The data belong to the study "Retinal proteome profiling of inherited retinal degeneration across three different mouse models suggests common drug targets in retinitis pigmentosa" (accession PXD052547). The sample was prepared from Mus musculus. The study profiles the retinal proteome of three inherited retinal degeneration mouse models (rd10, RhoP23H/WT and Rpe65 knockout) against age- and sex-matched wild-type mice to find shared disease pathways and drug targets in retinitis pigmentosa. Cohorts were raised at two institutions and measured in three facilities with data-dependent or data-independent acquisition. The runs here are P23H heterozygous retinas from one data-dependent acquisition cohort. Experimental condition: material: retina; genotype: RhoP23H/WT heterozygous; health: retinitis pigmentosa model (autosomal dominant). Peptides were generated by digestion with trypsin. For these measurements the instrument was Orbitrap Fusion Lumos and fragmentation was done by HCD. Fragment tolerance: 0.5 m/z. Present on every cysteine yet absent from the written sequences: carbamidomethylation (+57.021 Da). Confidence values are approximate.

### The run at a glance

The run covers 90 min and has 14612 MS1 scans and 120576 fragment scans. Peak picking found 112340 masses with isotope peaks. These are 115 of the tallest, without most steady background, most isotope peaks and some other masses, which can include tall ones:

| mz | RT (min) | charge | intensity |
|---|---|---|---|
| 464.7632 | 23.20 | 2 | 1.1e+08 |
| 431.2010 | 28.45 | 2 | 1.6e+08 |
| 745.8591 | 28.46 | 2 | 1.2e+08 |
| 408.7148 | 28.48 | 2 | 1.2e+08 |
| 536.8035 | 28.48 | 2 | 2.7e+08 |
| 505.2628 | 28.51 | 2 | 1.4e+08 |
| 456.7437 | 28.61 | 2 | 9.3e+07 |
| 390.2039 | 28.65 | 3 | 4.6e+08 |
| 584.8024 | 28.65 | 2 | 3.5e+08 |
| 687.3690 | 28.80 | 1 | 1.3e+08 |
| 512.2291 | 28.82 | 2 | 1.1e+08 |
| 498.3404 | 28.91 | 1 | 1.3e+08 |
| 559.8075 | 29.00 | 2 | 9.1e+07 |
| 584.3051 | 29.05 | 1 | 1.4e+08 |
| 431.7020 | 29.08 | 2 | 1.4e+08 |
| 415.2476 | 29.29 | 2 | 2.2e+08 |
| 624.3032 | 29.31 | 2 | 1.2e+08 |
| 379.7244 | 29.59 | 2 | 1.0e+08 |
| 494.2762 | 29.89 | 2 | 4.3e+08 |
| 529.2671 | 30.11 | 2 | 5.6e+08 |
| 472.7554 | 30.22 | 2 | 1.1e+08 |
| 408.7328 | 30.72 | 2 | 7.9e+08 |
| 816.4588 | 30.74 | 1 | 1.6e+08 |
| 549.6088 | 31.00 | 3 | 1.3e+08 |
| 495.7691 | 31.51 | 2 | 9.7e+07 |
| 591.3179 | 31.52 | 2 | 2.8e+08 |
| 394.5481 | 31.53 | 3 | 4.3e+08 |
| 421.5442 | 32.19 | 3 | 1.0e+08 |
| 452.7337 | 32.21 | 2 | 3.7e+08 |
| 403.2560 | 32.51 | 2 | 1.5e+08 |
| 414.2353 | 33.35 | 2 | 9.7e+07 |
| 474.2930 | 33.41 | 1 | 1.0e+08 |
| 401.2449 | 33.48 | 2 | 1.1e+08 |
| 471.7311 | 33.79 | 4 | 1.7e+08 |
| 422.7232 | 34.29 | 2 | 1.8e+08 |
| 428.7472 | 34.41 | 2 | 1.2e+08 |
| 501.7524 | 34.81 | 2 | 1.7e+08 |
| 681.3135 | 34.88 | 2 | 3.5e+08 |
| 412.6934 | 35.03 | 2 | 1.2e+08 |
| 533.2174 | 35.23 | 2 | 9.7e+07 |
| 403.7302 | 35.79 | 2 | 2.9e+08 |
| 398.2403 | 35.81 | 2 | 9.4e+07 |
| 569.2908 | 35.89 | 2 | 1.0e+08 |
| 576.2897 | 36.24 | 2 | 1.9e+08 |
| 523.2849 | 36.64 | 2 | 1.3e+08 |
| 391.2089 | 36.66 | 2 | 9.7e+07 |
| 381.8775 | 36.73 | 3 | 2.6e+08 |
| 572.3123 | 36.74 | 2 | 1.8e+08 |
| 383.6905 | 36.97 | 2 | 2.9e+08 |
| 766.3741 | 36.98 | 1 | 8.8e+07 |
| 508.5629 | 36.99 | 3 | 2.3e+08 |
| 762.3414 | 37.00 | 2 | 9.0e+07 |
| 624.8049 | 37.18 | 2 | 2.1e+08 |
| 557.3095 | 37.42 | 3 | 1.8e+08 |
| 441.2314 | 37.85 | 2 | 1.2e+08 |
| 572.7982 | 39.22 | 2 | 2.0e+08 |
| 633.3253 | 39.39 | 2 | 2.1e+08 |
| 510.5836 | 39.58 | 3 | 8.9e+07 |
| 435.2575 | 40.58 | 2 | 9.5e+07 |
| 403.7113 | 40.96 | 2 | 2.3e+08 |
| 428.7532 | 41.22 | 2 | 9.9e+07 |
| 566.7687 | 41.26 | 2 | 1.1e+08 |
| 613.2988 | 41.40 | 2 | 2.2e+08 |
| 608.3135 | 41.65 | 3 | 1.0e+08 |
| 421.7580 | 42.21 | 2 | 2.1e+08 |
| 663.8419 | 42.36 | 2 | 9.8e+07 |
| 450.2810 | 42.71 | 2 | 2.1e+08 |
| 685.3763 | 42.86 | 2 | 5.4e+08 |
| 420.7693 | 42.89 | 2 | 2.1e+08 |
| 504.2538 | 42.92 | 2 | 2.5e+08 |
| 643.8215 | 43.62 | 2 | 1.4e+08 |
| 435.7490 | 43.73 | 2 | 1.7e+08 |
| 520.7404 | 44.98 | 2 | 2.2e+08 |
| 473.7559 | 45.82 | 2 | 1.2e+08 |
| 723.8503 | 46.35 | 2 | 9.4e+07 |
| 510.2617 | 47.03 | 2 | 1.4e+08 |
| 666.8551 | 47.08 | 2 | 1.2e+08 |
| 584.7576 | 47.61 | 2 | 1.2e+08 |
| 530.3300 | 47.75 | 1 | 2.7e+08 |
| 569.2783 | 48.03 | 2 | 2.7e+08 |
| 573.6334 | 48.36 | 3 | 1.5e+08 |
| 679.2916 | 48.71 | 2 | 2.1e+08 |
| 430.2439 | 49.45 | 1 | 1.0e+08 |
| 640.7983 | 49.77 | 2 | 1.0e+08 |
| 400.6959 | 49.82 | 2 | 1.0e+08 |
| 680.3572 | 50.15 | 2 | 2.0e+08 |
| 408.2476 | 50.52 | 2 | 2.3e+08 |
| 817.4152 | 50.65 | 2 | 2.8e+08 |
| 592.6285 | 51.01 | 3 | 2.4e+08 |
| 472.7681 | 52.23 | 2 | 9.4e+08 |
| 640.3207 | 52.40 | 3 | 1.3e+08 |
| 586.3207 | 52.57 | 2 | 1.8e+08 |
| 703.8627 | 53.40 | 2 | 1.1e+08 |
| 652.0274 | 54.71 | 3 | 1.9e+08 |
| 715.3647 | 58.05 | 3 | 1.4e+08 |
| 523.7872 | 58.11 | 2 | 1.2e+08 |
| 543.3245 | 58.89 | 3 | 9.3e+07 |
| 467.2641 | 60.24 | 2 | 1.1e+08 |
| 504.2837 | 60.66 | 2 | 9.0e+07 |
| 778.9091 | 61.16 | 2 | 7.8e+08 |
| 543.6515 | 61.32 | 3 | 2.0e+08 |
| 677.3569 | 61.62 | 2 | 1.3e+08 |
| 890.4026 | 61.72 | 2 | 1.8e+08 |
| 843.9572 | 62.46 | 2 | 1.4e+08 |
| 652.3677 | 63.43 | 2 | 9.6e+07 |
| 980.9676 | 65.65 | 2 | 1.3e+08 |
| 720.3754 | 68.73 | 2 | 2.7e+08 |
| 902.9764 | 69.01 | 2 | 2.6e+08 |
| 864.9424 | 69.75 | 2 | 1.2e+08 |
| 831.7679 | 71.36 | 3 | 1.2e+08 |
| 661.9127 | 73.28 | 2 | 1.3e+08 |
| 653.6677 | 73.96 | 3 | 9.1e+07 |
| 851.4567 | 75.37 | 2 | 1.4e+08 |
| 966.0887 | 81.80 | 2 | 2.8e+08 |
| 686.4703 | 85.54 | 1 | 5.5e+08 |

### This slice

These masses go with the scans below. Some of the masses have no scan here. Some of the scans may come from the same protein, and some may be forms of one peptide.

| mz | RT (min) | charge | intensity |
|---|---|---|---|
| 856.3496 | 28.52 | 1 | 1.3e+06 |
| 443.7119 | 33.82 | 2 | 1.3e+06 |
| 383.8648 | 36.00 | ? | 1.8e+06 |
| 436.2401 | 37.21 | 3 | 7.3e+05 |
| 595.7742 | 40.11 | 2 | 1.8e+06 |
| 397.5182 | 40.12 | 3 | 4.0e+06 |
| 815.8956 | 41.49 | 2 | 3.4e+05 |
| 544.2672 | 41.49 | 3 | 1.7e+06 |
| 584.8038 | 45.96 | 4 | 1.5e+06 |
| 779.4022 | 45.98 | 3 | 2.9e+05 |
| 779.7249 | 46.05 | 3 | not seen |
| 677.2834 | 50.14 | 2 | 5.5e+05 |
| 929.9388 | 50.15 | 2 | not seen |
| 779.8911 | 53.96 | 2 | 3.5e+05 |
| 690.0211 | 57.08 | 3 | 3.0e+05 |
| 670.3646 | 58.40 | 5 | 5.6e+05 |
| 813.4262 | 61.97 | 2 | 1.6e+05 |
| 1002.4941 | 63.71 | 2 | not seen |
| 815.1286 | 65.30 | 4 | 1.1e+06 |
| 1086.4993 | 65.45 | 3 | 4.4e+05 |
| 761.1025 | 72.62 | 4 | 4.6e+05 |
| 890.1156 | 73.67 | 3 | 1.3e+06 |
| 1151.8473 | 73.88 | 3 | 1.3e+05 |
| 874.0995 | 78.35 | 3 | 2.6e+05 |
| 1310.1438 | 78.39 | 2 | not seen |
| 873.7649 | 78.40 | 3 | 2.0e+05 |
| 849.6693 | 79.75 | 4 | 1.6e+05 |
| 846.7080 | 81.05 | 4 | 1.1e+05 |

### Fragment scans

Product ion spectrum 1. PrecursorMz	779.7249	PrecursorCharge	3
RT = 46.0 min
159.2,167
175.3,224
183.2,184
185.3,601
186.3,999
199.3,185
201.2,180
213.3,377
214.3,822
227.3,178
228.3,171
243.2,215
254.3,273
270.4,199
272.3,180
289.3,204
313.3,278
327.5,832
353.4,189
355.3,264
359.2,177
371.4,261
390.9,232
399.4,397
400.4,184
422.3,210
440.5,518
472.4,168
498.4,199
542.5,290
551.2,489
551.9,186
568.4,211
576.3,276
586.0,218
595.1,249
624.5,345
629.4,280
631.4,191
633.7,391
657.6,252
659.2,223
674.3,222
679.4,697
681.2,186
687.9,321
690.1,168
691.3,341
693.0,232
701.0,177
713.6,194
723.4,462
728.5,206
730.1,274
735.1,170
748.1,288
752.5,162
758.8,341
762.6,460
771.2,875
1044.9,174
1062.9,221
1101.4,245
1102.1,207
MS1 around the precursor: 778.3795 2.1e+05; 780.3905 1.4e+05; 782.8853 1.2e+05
Suggested sequence: unknown

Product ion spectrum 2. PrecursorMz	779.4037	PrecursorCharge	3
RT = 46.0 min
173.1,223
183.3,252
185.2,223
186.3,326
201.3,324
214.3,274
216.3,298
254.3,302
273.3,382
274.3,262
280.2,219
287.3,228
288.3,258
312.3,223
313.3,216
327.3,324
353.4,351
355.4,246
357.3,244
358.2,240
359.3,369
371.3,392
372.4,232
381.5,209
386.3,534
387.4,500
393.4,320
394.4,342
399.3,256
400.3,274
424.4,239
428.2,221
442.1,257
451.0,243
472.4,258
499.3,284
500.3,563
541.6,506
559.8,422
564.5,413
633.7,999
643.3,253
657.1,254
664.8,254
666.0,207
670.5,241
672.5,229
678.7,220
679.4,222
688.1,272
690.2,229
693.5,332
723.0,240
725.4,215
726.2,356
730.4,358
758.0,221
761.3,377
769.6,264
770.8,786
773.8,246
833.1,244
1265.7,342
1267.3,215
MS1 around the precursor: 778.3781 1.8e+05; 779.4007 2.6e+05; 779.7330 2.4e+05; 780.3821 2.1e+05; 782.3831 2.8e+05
Suggested sequence: LSASEALGSAALPSHSSAISQHSK [confident]
Protein: Alpha-ketoglutarate dehydrogenase component 4 (Kgd4, Q9CQX8)
Peak annotations: 183.3 [b2-H2O+]; 186.3 [y3++]; 201.3 [b2+]; 216.3 [y2-H2O+]; 359.3 [b4+]; 371.3 [y3+]; 499.3 [y4+]; 541.6 [y10++]; 633.7 [y12++]; 672.5 [b7+]; 688.1 [b15-H2O++]; 690.2 [y13++]; 761.3 [y15++]; 773.8 [precursor-H2O+++]; 833.1 [y17++]; 1265.7 [y12+]

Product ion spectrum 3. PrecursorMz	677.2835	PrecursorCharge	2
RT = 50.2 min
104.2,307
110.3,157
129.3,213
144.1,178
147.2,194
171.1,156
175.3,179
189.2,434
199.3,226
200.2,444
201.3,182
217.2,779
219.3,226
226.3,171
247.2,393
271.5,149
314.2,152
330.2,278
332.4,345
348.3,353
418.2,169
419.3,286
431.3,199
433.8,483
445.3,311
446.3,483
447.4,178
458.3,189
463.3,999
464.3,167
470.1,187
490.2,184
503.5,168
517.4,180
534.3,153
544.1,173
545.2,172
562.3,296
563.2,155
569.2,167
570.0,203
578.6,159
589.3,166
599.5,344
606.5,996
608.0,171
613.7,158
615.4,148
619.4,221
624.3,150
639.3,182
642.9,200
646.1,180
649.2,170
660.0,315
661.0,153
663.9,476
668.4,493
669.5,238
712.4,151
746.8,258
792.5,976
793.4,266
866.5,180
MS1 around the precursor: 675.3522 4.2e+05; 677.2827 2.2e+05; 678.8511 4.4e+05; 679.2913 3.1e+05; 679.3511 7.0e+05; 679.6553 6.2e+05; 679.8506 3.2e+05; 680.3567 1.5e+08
Suggested sequence: DTMDVWCNGQK [confident]
Protein: Fas apoptotic inhibitory molecule 1 (Faim, Q9WUD8)
Peak annotations: 104.2 [imm(M)]; 147.2 [y1+]; 189.2 [a2+]; 199.3 [b2-H2O+]; 217.2 [b2+]; 330.2 [b3-H2O+]; 332.4 [y3+]; 348.3 [b3+]; 445.3 [b4-H2O+]; 446.3 [y4+]; 447.4 [y4+ iso1]; 463.3 [b4+]; 464.3 [b4+ iso1]; 562.3 [b5+]; 589.3 [y5-NH3+]; 606.5 [y5+]; 668.4 [precursor-H2O++]; 792.5 [y6+]; 793.4 [y6+ iso1]

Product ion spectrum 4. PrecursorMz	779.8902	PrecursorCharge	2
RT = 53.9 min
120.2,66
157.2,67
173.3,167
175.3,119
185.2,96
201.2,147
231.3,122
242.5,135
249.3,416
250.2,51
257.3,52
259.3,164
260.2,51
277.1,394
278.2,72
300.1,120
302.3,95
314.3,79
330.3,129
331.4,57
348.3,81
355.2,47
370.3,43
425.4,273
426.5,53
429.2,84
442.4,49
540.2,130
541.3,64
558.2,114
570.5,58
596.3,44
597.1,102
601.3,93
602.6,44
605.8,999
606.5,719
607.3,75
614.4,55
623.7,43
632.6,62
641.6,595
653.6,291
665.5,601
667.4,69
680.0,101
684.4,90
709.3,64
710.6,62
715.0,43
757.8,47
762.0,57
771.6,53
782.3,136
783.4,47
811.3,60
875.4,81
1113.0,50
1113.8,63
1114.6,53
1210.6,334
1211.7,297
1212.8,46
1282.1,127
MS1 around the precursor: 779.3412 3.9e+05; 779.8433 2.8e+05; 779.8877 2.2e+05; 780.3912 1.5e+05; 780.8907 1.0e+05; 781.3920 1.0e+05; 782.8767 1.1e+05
Suggested sequence: TVLQQNPIPMM[Oxidation]DR [possible]; else TVLQQNPIPM[Oxidation]MDR [possible]
These differ only in where the modification sits.
Protein: Rod cGMP-specific 3',5'-cyclic phosphodiesterase subunit alpha (Pde6a, P27664)
Peak annotations under the best match: 157.2 [y1-H2O+]; 173.3 [a2+]; 175.3 [y1+]; 201.2 [b2+]; 314.3 [b3+]; 425.4 [b4-NH3+]; 426.5 [b4-NH3+ iso1]; 442.4 [b4+]; 570.5 [b5+]; 623.7 [y10++]; 665.5 [y5+]; 667.4 [b6-NH3+]; 680.0 [y11++]; 684.4 [b6+]; 875.4 [y7+]

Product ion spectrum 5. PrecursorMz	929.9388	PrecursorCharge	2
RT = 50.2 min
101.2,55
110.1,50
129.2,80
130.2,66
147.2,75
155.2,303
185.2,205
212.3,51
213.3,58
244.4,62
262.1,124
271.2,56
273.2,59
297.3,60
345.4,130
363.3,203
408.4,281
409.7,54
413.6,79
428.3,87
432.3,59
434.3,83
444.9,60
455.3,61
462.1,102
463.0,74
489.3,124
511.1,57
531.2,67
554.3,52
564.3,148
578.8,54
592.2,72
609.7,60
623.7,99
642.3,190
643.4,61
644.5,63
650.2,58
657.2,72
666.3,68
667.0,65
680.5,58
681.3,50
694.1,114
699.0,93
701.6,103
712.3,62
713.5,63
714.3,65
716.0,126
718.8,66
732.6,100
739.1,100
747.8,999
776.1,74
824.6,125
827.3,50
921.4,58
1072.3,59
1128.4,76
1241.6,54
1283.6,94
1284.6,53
Suggested sequence: FSQVLHDIGENEGGIDK selected as M+1 [possible]; else FSQVLHDIGEN[Deamidated]EGGIDK [unlikely]
The 1 Da shift has two readings: isotope or deamidation.
Protein: 1,4-alpha-glucan-branching enzyme (Gbe1, Q9D6Y9), if the peptide is right
Peak annotations under the best match: 110.1 [imm(H)]; 129.2 [y1-H2O+]; 147.2 [y1+]; 262.1 [y2+]; 345.4 [b3-H2O+]; 363.3 [b3+]; 432.3 [y4+]; 434.3 [a4+]; 462.1 [b4+]; 489.3 [y5+]; 642.3 [y12++]; 699.0 [y13++]; 712.3 [b6+]; 732.6 [y7+]; 827.3 [b7+]; 1128.4 [y11-H2O+]; 1283.6 [y12+]; 1284.6 [y12+ iso1]

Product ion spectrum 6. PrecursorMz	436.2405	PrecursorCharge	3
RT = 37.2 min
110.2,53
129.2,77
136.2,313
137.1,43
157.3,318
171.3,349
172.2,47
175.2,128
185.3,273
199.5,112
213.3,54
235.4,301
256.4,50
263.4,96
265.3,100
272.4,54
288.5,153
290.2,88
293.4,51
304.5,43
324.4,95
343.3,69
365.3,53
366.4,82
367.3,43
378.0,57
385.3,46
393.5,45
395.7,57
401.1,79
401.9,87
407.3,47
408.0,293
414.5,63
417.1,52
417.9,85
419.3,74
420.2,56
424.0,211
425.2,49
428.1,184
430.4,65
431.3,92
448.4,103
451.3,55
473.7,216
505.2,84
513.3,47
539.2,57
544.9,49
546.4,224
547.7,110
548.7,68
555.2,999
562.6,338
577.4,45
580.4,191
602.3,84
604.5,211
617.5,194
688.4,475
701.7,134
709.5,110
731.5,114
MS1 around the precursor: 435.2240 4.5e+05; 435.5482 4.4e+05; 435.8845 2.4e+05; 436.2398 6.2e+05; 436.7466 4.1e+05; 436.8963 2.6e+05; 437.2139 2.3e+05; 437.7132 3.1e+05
Suggested sequence: VVYVDGKEEIR [confident]
Protein: Fas apoptotic inhibitory molecule 1 (Faim, Q9WUD8)
Peak annotations: 136.2 [imm(Y)]; 171.3 [a2+]; 175.2 [y1+]; 366.4 [y6++]; 424.0 [y7++]; 473.7 [y8++]; 546.4 [y4+]; 555.2 [y9++]; 604.5 [y10++]; 731.5 [y6+]

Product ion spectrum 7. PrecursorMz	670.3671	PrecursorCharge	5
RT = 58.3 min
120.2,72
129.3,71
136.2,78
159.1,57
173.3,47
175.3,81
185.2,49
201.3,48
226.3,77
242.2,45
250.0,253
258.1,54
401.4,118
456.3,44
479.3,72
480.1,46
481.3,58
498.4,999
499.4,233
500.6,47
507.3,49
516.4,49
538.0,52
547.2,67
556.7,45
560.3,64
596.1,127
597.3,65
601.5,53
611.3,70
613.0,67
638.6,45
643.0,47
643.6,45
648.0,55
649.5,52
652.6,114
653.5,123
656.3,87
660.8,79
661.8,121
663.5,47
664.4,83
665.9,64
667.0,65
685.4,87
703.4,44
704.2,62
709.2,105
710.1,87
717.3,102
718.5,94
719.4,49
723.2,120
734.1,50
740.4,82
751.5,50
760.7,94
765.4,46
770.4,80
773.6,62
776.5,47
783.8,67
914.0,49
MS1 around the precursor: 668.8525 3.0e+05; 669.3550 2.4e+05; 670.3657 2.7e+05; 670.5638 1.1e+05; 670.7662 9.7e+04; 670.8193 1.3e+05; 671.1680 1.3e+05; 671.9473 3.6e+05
Suggested sequence: LGFNKPIPKPPDLQPGASNHGISLQEIPPER selected as M+1 [likely]
Protein: Retinal guanylyl cyclase 1 (Gucy2e, P52785), if the peptide is right
Peak annotations: 120.2 [imm(F)]; 175.3 [y1+]; 250.0 [y4++]; 401.4 [y3+]; 498.4 [y4+]; 499.4 [y4+ iso1]; 560.3 [b5+]; 611.3 [y5+]; 740.4 [y6+]; 760.7 [b22+++]; 770.4 [b7+]

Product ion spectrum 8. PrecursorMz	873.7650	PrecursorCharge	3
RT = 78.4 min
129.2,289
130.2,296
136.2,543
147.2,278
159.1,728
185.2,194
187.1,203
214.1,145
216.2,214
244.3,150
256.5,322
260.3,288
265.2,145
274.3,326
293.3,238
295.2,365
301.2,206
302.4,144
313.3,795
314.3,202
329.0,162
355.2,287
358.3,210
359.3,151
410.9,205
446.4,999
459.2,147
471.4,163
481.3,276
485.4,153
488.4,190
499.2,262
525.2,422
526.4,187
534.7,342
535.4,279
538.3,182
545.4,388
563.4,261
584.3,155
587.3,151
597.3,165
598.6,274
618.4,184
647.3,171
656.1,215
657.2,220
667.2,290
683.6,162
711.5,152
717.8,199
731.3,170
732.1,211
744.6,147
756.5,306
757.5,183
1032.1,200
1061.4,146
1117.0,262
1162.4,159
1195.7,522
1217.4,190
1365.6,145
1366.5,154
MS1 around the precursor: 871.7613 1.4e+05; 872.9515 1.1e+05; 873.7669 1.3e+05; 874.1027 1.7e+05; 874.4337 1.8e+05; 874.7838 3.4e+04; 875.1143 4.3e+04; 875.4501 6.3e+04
Suggested sequence: SVPSQPQESTNVGLYEGDWVWLK [probable]
Protein: Retinal guanylyl cyclase 1 (Gucy2e, P52785)
Peak annotations: 129.2 [y1-H2O+]; 136.2 [imm(Y)]; 147.2 [y1+]; 159.1 [imm(W)]; 187.1 [b2+]; 260.3 [y2+]; 446.4 [y3+]; 481.3 [b5-H2O+]; 499.2 [b5+]; 545.4 [y4+]; 598.6 [y9++]; 683.6 [y11++]; 1061.4 [y18++]; 1195.7 [y9+]; 1217.4 [y21++]; 1365.6 [y11+]; 1366.5 [y11+ iso1]

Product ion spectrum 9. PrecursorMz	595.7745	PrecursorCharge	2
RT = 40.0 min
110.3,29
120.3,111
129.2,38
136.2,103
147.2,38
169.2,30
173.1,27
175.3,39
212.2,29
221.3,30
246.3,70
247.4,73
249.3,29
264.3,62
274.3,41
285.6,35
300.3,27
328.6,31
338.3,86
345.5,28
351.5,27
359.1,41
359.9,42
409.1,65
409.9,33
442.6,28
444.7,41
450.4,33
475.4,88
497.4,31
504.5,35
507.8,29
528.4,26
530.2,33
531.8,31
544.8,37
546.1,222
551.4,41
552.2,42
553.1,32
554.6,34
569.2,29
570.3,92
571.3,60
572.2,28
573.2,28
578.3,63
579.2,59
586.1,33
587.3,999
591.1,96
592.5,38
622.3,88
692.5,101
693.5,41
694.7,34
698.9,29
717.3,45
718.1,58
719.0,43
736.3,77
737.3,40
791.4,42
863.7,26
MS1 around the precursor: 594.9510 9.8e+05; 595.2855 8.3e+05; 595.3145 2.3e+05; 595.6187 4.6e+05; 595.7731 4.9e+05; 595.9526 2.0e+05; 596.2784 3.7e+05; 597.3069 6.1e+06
Suggested sequence: QYYNFHYR [confident]
Protein: Rod cGMP-specific 3',5'-cyclic phosphodiesterase subunit alpha (Pde6a, P27664)
Peak annotations: 120.3 [imm(F)]; 136.2 [imm(Y)]; 175.3 [y1+]; 264.3 [a2+]; 274.3 [b2-H2O+]; 338.3 [y2+]; 475.4 [y3+]; 551.4 [b4-H2O+]; 552.2 [b4-NH3+]; 569.2 [b4+]; 622.3 [y4+]

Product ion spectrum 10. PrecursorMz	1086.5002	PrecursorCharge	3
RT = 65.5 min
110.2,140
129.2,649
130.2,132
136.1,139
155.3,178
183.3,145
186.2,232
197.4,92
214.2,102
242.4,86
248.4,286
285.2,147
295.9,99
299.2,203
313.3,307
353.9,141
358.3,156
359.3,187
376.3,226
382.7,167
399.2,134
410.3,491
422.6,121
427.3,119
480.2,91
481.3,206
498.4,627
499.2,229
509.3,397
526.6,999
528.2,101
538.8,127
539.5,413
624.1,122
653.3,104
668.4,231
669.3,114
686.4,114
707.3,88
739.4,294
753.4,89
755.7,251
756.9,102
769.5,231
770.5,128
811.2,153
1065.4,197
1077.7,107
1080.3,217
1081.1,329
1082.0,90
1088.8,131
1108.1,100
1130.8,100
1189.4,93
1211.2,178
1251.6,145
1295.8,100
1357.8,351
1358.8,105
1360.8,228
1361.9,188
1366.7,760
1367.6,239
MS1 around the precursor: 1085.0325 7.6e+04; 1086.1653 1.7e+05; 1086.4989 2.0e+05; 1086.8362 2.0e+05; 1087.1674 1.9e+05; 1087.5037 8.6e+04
Suggested sequence: KIANVPNTEEDEHFCDFVDNLTEYQTK selected as M+1 [possible]; else KIANVPNTEEDEHFCDFVDN[Deamidated]LTEYQTK [unlikely]
The 1 Da shift has two readings: isotope or deamidation.
Protein: Rod cGMP-specific 3',5'-cyclic phosphodiesterase subunit alpha (Pde6a, P27664), if the peptide is right
Peak annotations under the best match: 110.2 [imm(H)]; 129.2 [y1-H2O+]; 136.1 [imm(Y)]; 214.2 [b4++ or a2+]; 242.4 [b2+]; 248.4 [y2+]; 313.3 [b3+]; 358.3 [y3-H2O+]; 359.3 [y3-NH3+]; 376.3 [y3+]; 410.3 [b4-NH3+]; 427.3 [b4+]; 509.3 [b5-NH3+]; 526.6 [b5+]; 539.5 [y4+]; 668.4 [y5+]; 669.3 [y5+ iso1]; 739.4 [b13++]; 769.5 [y6+]; 770.5 [y6+ iso1]; 1080.3 [precursor-H2O+++]; 1081.1 [y17++]; 1251.6 [y20-H2O++]; 1357.8 [y11+]; 1358.8 [y11+ iso1]

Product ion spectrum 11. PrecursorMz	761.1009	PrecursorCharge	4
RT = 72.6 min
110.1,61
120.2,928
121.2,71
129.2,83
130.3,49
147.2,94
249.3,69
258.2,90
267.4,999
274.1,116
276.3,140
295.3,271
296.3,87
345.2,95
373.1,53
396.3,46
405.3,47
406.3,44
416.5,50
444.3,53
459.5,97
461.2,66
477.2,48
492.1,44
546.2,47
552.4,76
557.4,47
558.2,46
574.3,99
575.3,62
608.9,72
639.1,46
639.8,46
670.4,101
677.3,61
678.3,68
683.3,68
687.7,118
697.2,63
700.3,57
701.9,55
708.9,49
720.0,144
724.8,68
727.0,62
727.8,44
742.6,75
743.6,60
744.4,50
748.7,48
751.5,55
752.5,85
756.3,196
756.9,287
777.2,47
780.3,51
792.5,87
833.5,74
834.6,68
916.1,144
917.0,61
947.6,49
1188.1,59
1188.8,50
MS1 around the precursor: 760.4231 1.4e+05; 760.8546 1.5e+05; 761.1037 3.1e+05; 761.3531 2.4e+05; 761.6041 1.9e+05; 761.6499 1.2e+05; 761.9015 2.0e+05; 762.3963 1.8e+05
Suggested sequence: FFTGDVFGYHGYTFAN[Deamidated]LGEHEFVEEK [likely]; else FFTGDVFGYHGYTFANLGEHEFVEEK selected as M+1 [unlikely]
The 1 Da shift has two readings: isotope or deamidation.
Protein: SUMO-activating enzyme subunit 1 (Sae1, Q9R1T2)
Peak annotations under the best match: 110.1 [imm(H)]; 120.2 [imm(F)]; 129.2 [y1-H2O+]; 147.2 [y1+]; 258.2 [y2-H2O+]; 267.4 [a2+]; 276.3 [y2+]; 295.3 [b2+]; 396.3 [b3+]; 405.3 [y3+]; 459.5 [y7++]; 552.4 [y9++]; 608.9 [y10++]; 670.4 [y17+++]; 701.9 [y12++]; 756.9 [precursor-H2O++++]; 780.3 [y6+]

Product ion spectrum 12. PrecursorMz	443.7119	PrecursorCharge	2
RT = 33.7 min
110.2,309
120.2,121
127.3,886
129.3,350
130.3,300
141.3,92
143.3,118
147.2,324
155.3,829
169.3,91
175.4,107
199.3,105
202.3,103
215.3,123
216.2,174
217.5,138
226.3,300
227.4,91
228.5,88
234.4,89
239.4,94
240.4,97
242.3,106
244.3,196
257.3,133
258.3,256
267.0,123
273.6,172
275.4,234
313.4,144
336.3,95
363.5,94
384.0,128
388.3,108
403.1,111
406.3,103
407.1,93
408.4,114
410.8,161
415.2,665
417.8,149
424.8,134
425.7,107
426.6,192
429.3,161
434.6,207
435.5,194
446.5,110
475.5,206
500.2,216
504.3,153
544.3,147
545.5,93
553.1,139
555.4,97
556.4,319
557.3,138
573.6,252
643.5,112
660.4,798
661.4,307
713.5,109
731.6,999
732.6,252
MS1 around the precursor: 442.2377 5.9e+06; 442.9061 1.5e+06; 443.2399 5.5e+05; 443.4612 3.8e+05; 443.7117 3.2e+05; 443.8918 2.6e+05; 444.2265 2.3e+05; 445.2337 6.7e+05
Suggested sequence: unassigned

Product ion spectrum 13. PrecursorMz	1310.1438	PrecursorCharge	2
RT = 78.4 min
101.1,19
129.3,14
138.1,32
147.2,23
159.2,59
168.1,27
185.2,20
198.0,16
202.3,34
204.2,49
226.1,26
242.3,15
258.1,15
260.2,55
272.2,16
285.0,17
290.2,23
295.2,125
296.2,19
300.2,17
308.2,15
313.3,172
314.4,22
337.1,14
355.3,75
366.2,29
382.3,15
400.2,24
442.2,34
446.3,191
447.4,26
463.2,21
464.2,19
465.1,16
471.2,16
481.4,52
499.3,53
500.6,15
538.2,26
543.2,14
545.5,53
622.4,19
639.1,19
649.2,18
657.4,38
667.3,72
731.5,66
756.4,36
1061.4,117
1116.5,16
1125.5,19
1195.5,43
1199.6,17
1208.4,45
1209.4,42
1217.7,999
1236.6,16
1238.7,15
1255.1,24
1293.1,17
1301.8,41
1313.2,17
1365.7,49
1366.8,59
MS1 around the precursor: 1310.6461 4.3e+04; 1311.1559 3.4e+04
Same neutral mass as scan 8, at another charge and at about the same time. Recurring here: scan 8's b5+, y1+, y2+, y3+, y4+, y9+, y11+ and y18++.
Suggested sequence: SVPSQPQESTNVGLYEGDWVWLK [probable]
Protein: Retinal guanylyl cyclase 1 (Gucy2e, P52785)
Peak annotations: 147.2 [y1+]; 260.2 [y2+]; 446.3 [y3+]; 447.4 [y3+ iso1]; 481.4 [b5-H2O+]; 499.3 [b5+]; 545.5 [y4+]; 731.5 [y5+]; 1061.4 [y18++]; 1195.5 [y9+]; 1236.6 [b12-H2O+]; 1365.7 [y11+]

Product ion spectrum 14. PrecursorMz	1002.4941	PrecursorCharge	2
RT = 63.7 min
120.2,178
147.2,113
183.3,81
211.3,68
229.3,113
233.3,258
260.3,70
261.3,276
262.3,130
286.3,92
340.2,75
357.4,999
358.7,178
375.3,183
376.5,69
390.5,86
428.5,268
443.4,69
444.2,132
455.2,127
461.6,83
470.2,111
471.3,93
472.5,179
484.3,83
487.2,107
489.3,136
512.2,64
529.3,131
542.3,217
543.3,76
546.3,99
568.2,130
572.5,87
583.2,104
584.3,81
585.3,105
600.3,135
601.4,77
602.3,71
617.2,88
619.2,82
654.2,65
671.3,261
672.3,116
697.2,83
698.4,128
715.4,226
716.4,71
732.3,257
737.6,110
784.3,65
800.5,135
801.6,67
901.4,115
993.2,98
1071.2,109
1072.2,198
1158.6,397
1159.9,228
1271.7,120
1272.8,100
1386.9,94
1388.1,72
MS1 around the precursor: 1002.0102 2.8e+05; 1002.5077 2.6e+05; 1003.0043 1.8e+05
Suggested sequence: IFNNGADLSGITEENAPLK selected as M+1 [likely]
Protein: Alpha-1-antitrypsin 1-1 (Serpina1a, P07758) (or a close relative), if the peptide is right
Peak annotations: 120.2 [imm(F)]; 147.2 [y1+]; 233.3 [a2+]; 260.3 [y2+]; 261.3 [b2+]; 340.2 [y3-NH3+]; 357.4 [y3+]; 375.3 [b3+]; 428.5 [y4+]; 472.5 [b4-NH3+]; 489.3 [b4+]; 529.3 [b5-NH3+]; 542.3 [y5+]; 543.3 [y5+ iso1]; 546.3 [b5+]; 600.3 [b6-NH3+]; 617.2 [b6+]; 654.2 [y6-NH3+]; 671.3 [y6+]; 672.3 [y6+ iso1]; 715.4 [b7-NH3+]; 716.4 [b7-NH3+ iso1]; 732.3 [b7+]; 800.5 [y7+]; 801.6 [y7+ iso1]; 901.4 [y8+]; 993.2 [precursor-H2O++]; 1158.6 [y11+]; 1271.7 [y12+]; 1272.8 [y12+ iso1]; 1386.9 [y13+]

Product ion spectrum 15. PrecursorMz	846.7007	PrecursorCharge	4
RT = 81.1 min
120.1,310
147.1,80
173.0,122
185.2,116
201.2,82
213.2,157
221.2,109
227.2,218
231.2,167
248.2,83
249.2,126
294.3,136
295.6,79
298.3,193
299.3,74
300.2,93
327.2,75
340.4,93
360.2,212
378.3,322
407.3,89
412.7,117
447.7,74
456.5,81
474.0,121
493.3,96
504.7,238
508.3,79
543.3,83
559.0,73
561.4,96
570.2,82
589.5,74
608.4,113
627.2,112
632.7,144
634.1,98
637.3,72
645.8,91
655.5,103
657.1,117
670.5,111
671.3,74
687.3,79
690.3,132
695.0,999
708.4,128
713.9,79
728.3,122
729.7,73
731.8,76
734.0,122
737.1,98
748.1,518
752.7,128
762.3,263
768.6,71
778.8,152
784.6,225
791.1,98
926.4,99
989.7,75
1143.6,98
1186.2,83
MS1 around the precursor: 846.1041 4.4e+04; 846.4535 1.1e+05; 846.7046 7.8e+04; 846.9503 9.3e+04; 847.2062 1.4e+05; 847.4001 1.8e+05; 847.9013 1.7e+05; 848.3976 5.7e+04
Suggested sequence: FTFPDPPPLSPPVLGLHGVTFGYEGQKPLFK selected as M+1 [possible]; else FTFPDPPPLSPPVLGLHGVTFGYEGQ[Deamidated]KPLFK [unlikely]
The 1 Da shift has two readings: isotope or deamidation.
Protein: ATP-binding cassette sub-family F member 1 (Abcf1, Q6P542), if the peptide is right
Peak annotations under the best match: 120.1 [imm(F)]; 147.1 [y1+]; 221.2 [a2+]; 231.2 [b2-H2O+]; 249.2 [b2+]; 294.3 [y2+]; 378.3 [b3-H2O+]; 407.3 [y3+]; 474.0 [y8++]; 493.3 [b4+]; 608.4 [b5+]; 627.2 [y17+++]; 632.7 [y5+]; 762.3 [y21+++]; 1186.2 [y22++]

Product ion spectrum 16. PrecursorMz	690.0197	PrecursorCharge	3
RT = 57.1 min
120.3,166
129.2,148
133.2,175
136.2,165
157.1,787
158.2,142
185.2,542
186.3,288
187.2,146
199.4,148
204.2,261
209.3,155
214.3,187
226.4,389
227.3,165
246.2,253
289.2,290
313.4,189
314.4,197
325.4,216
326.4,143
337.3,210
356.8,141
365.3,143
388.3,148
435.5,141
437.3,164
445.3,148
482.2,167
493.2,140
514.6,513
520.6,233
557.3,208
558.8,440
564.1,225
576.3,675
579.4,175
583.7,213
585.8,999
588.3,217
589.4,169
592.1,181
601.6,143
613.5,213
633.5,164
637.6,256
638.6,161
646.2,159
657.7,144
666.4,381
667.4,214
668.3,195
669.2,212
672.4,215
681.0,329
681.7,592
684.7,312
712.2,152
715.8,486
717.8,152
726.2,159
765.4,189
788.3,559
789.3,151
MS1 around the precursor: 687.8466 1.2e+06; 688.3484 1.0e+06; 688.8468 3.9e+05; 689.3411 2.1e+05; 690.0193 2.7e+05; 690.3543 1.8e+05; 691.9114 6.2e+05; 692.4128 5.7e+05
Suggested sequence: AIEPQVVGFSGLSDDKN[Deamidated]YK [likely]
Protein: BAG family molecular chaperone regulator 5 (Bag5, Q8CI32), if the peptide is right
Peak annotations: 120.3 [imm(F)]; 136.2 [imm(Y)]; 157.1 [a2+]; 185.2 [b2+]; 514.6 [b10++]; 585.8 [y16+++]; 666.4 [y12++]; 715.8 [y13++]; 765.4 [y14++ or y6-H2O+]

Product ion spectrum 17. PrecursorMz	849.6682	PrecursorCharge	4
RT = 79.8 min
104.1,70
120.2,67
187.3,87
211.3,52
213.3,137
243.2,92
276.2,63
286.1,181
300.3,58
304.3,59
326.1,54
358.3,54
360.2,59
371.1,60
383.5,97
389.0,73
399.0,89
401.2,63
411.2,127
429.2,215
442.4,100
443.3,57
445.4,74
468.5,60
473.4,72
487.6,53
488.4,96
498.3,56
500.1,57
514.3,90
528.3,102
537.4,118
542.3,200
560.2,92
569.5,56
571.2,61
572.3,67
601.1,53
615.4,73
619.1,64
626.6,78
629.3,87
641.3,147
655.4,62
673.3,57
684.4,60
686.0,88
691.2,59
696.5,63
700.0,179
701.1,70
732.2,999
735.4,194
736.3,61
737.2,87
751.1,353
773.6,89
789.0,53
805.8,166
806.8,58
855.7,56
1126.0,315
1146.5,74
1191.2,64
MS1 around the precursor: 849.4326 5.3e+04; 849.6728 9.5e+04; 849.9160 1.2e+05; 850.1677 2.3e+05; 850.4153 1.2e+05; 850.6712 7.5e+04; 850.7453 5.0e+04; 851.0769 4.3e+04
Suggested sequence: DAVLEDCLVMPDSEIVFPLDM[Oxidation]GVVGHVAHSK [probable]
Protein: Rod cGMP-specific 3',5'-cyclic phosphodiesterase subunit alpha (Pde6a, P27664)
Peak annotations: 104.1 [imm(M)]; 120.2 [imm(F)]; 187.3 [b2+]; 286.1 [b3+]; 371.1 [y3+]; 442.4 [y4+]; 528.3 [b5+]; 537.4 [y15+++]; 569.5 [y11++]; 615.4 [a6+]; 732.2 [y14++]; 735.4 [y7+]; 736.3 [y7+ iso1]; 751.1 [y21+++]; 805.8 [y15++]; 1126.0 [y21++]; 1146.5 [b10+]; 1191.2 [y22++]

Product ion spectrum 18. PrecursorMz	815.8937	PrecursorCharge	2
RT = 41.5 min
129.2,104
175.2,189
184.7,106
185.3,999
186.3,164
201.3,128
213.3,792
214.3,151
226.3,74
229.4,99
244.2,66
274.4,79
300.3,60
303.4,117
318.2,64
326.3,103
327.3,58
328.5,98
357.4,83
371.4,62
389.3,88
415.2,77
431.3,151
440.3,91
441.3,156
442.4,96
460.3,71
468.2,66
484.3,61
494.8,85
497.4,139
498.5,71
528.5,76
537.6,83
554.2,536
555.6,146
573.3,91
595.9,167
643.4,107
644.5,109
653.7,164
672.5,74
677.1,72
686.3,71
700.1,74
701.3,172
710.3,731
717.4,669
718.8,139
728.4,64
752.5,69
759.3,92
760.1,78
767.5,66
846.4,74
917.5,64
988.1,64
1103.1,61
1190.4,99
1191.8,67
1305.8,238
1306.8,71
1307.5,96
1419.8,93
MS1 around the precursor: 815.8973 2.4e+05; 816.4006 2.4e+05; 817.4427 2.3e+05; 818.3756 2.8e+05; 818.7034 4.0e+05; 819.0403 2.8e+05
Suggested sequence: IVLDSDAAEYGGHQR [confident]
Protein: 1,4-alpha-glucan-branching enzyme (Gbe1, Q9D6Y9)
Peak annotations: 175.2 [y1+]; 185.3 [a2+]; 213.3 [b2+]; 303.4 [y2+]; 326.3 [b3+]; 440.3 [y3+]; 441.3 [b4+]; 494.8 [y9++]; 497.4 [y4+]; 528.5 [b5+]; 554.2 [y5+]; 595.9 [y11++]; 643.4 [b6+]; 644.5 [y12-H2O++]; 653.7 [y12++]; 710.3 [y13++]; 717.4 [y6+]; 767.5 [b8-H2O+]; 846.4 [y7+]; 917.5 [y8+]; 1191.8 [b12+]; 1305.8 [y12+]; 1306.8 [y12+ iso1]

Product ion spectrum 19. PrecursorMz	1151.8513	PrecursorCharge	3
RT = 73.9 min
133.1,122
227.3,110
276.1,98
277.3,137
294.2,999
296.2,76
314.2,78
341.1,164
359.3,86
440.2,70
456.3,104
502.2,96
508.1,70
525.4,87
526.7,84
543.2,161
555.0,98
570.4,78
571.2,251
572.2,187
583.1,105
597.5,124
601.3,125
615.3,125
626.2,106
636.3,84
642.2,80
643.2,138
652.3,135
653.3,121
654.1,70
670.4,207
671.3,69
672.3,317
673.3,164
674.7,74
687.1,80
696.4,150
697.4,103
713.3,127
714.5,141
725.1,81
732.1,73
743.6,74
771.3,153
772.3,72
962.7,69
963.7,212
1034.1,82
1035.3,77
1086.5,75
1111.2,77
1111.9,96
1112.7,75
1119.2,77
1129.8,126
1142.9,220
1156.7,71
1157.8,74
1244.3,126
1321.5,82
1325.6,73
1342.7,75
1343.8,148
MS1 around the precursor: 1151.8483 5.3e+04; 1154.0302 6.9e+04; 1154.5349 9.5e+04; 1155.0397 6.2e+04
Suggested sequence: MRPGTGAERGGLMMGHPGMHYAPM[Oxidation]GMHPMGQR selected as M+1 [unlikely]
Peak annotations: 525.4 [b5-H2O+]; 543.2 [b5+]; 570.4 [y5-H2O+]; 696.4 [y12++]; 725.1 [y6+]

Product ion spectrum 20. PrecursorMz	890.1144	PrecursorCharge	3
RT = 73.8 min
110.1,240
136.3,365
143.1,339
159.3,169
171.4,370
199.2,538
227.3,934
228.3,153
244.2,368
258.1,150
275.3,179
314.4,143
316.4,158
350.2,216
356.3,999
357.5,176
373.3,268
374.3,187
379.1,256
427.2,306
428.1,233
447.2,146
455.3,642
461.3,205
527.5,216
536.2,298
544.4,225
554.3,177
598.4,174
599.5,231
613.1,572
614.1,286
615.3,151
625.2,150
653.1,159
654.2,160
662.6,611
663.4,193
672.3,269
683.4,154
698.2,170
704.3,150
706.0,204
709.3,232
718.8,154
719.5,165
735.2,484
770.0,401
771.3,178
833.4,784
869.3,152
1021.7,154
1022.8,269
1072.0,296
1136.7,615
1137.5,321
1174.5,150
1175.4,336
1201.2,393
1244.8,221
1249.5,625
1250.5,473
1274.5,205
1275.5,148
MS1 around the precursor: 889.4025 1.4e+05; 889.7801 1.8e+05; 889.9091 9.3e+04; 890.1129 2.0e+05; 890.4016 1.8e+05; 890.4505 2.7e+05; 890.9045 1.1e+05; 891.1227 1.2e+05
Suggested sequence: VAPEEVSEVIFGHVLTAGCGQNPTR selected as M+1 [possible]; else VAPEEVSEVIFGHVLTAGCGQN[Deamidated]PTR [unlikely]; else VAPEEVSEVIFGHVLTAGCGQ[Deamidated]NPTR [unlikely]
Protein: Acetyl-CoA acetyltransferase, cytosolic (Acat2, Q8CAY6), if the peptide is right
Peak annotations under the best match: 110.1 [imm(H)]; 143.1 [a2+]; 244.2 [y4++]; 373.3 [y3+]; 625.2 [b6+]; 672.3 [y6+]; 698.2 [b13++]; 706.0 [y13++]; 833.4 [y23+++]; 1072.0 [y20++]; 1174.5 [y11+]; 1249.5 [y23++]

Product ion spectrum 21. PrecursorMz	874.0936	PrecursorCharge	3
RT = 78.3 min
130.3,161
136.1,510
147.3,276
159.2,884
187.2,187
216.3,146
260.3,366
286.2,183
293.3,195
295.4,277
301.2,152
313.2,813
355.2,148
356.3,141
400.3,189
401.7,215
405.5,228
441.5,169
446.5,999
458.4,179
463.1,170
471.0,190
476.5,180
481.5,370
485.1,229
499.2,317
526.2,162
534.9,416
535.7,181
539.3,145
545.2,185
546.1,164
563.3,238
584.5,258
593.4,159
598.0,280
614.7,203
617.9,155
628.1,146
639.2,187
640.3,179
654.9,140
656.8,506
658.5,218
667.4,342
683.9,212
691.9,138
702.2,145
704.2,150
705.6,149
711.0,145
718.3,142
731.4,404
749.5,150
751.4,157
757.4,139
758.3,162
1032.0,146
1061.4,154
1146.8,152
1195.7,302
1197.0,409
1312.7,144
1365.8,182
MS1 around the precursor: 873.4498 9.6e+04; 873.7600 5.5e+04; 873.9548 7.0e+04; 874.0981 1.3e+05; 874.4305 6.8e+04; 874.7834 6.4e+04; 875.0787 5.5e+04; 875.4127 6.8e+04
Compared with scan 8, the neutral mass is about 0.99 Da heavier. The peaks in common include that scan's b2+, b5+, y1+, y2+, y3+, y9+, y11+ and y18++.
Suggested sequence: SVPSQPQESTN[Deamidated]VGLYEGDWVWLK [likely]; else SVPSQPQ[Deamidated]ESTNVGLYEGDWVWLK [unlikely]
Protein: Retinal guanylyl cyclase 1 (Gucy2e, P52785)
Peak annotations under the best match: 136.1 [imm(Y)]; 147.3 [y1+]; 159.2 [imm(W)]; 187.2 [b2+]; 260.3 [y2+]; 446.5 [y3+]; 499.2 [b5+]; 654.9 [y10++]; 656.8 [b13++]; 731.4 [y5+]; 1061.4 [y18++]; 1195.7 [y9+]; 1312.7 [b13+]; 1365.8 [y11+]

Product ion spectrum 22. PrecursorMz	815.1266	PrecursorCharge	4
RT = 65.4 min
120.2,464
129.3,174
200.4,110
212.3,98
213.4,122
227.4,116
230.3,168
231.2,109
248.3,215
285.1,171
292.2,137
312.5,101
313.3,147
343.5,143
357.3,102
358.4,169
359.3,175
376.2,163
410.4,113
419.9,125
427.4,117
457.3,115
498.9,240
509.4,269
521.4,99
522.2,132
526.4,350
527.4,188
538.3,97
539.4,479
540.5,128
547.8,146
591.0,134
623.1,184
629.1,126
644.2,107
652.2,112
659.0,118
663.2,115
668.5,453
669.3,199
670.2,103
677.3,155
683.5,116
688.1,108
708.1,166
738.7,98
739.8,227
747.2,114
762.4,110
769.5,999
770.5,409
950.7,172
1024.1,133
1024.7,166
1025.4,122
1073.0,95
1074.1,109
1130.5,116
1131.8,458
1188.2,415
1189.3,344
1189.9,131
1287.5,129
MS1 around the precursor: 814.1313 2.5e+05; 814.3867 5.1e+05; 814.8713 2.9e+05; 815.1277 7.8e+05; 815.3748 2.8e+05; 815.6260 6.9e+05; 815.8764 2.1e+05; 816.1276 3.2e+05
Suggested sequence: KIANVPNTEEDEHFCDFVDNLTEYQTK selected as M+1 [likely]; else KIANVPN[Deamidated]TEEDEHFCDFVDNLTEYQTK [unlikely]
Protein: Rod cGMP-specific 3',5'-cyclic phosphodiesterase subunit alpha (Pde6a, P27664), if the peptide is right
Peak annotations under the best match: 120.2 [imm(F)]; 248.3 [y2+]; 312.5 [b6++]; 313.3 [b3+]; 376.2 [y3+]; 410.4 [b4-NH3+]; 419.9 [b8++]; 427.4 [b4+]; 498.9 [y8++]; 509.4 [b5-NH3+]; 521.4 [y4-H2O+]; 526.4 [b5+]; 539.4 [y4+]; 540.5 [y4+ iso1]; 668.5 [y5+]; 669.3 [y5+ iso1]; 769.5 [y6+]; 770.5 [y6+ iso1]; 1188.2 [b20++]

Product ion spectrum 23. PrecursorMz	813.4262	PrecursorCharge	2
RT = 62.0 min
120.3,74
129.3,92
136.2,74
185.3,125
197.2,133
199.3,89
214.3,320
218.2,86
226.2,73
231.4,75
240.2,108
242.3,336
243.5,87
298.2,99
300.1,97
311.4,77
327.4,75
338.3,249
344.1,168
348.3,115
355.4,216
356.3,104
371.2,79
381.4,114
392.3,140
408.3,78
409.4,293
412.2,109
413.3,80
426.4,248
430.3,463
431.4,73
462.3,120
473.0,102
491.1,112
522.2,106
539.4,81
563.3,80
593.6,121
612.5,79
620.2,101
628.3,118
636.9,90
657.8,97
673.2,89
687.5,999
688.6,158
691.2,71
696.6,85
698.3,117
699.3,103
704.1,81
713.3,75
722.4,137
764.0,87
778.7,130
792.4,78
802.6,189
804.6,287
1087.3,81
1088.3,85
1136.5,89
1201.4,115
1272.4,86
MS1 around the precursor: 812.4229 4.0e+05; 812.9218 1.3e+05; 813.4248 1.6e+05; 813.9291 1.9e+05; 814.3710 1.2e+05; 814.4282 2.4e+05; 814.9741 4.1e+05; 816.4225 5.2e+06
Suggested sequence: QLLALDAVDPQGEEK [confident]
Protein: BAG family molecular chaperone regulator 5 (Bag5, Q8CI32)
Peak annotations: 129.3 [y1-H2O+]; 214.3 [a2+]; 242.3 [b2+]; 327.4 [a3+]; 338.3 [b3-NH3+]; 355.4 [b3+]; 408.3 [b4-H2O+]; 409.4 [b4-NH3+]; 426.4 [b4+]; 462.3 [y4+]; 539.4 [b5+]; 687.5 [y6+]; 688.6 [y6+ iso1]; 802.6 [y7+]; 804.6 [precursor-H2O++]

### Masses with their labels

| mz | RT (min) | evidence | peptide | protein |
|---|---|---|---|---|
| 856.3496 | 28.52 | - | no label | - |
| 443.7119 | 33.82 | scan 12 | no label | - |
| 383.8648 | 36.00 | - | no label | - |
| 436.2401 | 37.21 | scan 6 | VVYVDGKEEIR | Faim |
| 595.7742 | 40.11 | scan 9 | QYYNFHYR | Pde6a |
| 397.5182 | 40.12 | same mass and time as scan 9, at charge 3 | QYYNFHYR | Pde6a |
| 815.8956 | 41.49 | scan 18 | IVLDSDAAEYGGHQR | Gbe1 |
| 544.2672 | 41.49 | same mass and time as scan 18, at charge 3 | IVLDSDAAEYGGHQR | Gbe1 |
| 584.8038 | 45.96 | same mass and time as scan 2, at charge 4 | LSASEALGSAALPSHSSAISQHSK | Kgd4 |
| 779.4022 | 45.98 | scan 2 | LSASEALGSAALPSHSSAISQHSK | Kgd4 |
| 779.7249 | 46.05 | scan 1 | no label | - |
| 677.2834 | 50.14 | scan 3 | DTMDVWCNGQK | Faim |
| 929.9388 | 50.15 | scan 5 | FSQVLHDIGENEGGIDK selected as M+1 (uncertain) | Gbe1, if the peptide is right |
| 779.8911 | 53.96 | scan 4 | TVLQQNPIPMM[Oxidation]DR (site uncertain) | Pde6a |
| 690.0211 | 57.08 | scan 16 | AIEPQVVGFSGLSDDKN[Deamidated]YK (uncertain) | Bag5, if the peptide is right |
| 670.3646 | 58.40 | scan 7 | LGFNKPIPKPPDLQPGASNHGISLQEIPPER selected as M+1 (uncertain) | Gucy2e, if the peptide is right |
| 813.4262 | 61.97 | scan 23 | QLLALDAVDPQGEEK | Bag5 |
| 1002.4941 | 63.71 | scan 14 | IFNNGADLSGITEENAPLK selected as M+1 (uncertain) | Serpina1a (or a close relative), if the peptide is right |
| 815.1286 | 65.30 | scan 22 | KIANVPNTEEDEHFCDFVDNLTEYQTK selected as M+1 (uncertain) | Pde6a, if the peptide is right |
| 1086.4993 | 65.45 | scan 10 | KIANVPNTEEDEHFCDFVDNLTEYQTK selected as M+1 (uncertain) | Pde6a, if the peptide is right |
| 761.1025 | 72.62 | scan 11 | FFTGDVFGYHGYTFAN[Deamidated]LGEHEFVEEK (uncertain) | Sae1 |
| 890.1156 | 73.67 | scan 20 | VAPEEVSEVIFGHVLTAGCGQNPTR selected as M+1 (only a guess) | Acat2, if the peptide is right |
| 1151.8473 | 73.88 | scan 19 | MRPGTGAERGGLMMGHPGMHYAPM[Oxidation]GMHPMGQR selected as M+1 (only a guess) | - |
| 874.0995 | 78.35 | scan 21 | SVPSQPQESTN[Deamidated]VGLYEGDWVWLK (uncertain) | Gucy2e |
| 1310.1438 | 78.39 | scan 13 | SVPSQPQESTNVGLYEGDWVWLK | Gucy2e |
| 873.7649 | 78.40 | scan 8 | SVPSQPQESTNVGLYEGDWVWLK | Gucy2e |
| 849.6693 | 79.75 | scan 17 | DAVLEDCLVMPDSEIVFPLDM[Oxidation]GVVGHVAHSK | Pde6a |
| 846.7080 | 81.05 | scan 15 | FTFPDPPPLSPPVLGLHGVTFGYEGQKPLFK selected as M+1 (uncertain) | Abcf1, if the peptide is right |

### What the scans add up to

- Scans 3 and 6: 2 peptides of Fas apoptotic inhibitory molecule 1 (Faim, Q9WUD8). These scans cover residues 31-41 and 116-126 of its 179 residues.
- Scans 4, 9 and 17: 3 peptides of Rod cGMP-specific 3',5'-cyclic phosphodiesterase subunit alpha (Pde6a, P27664). These scans cover residues 22-29, 118-148 and 751-763 of its 859 residues. Scans 10 and 22 may belong here too.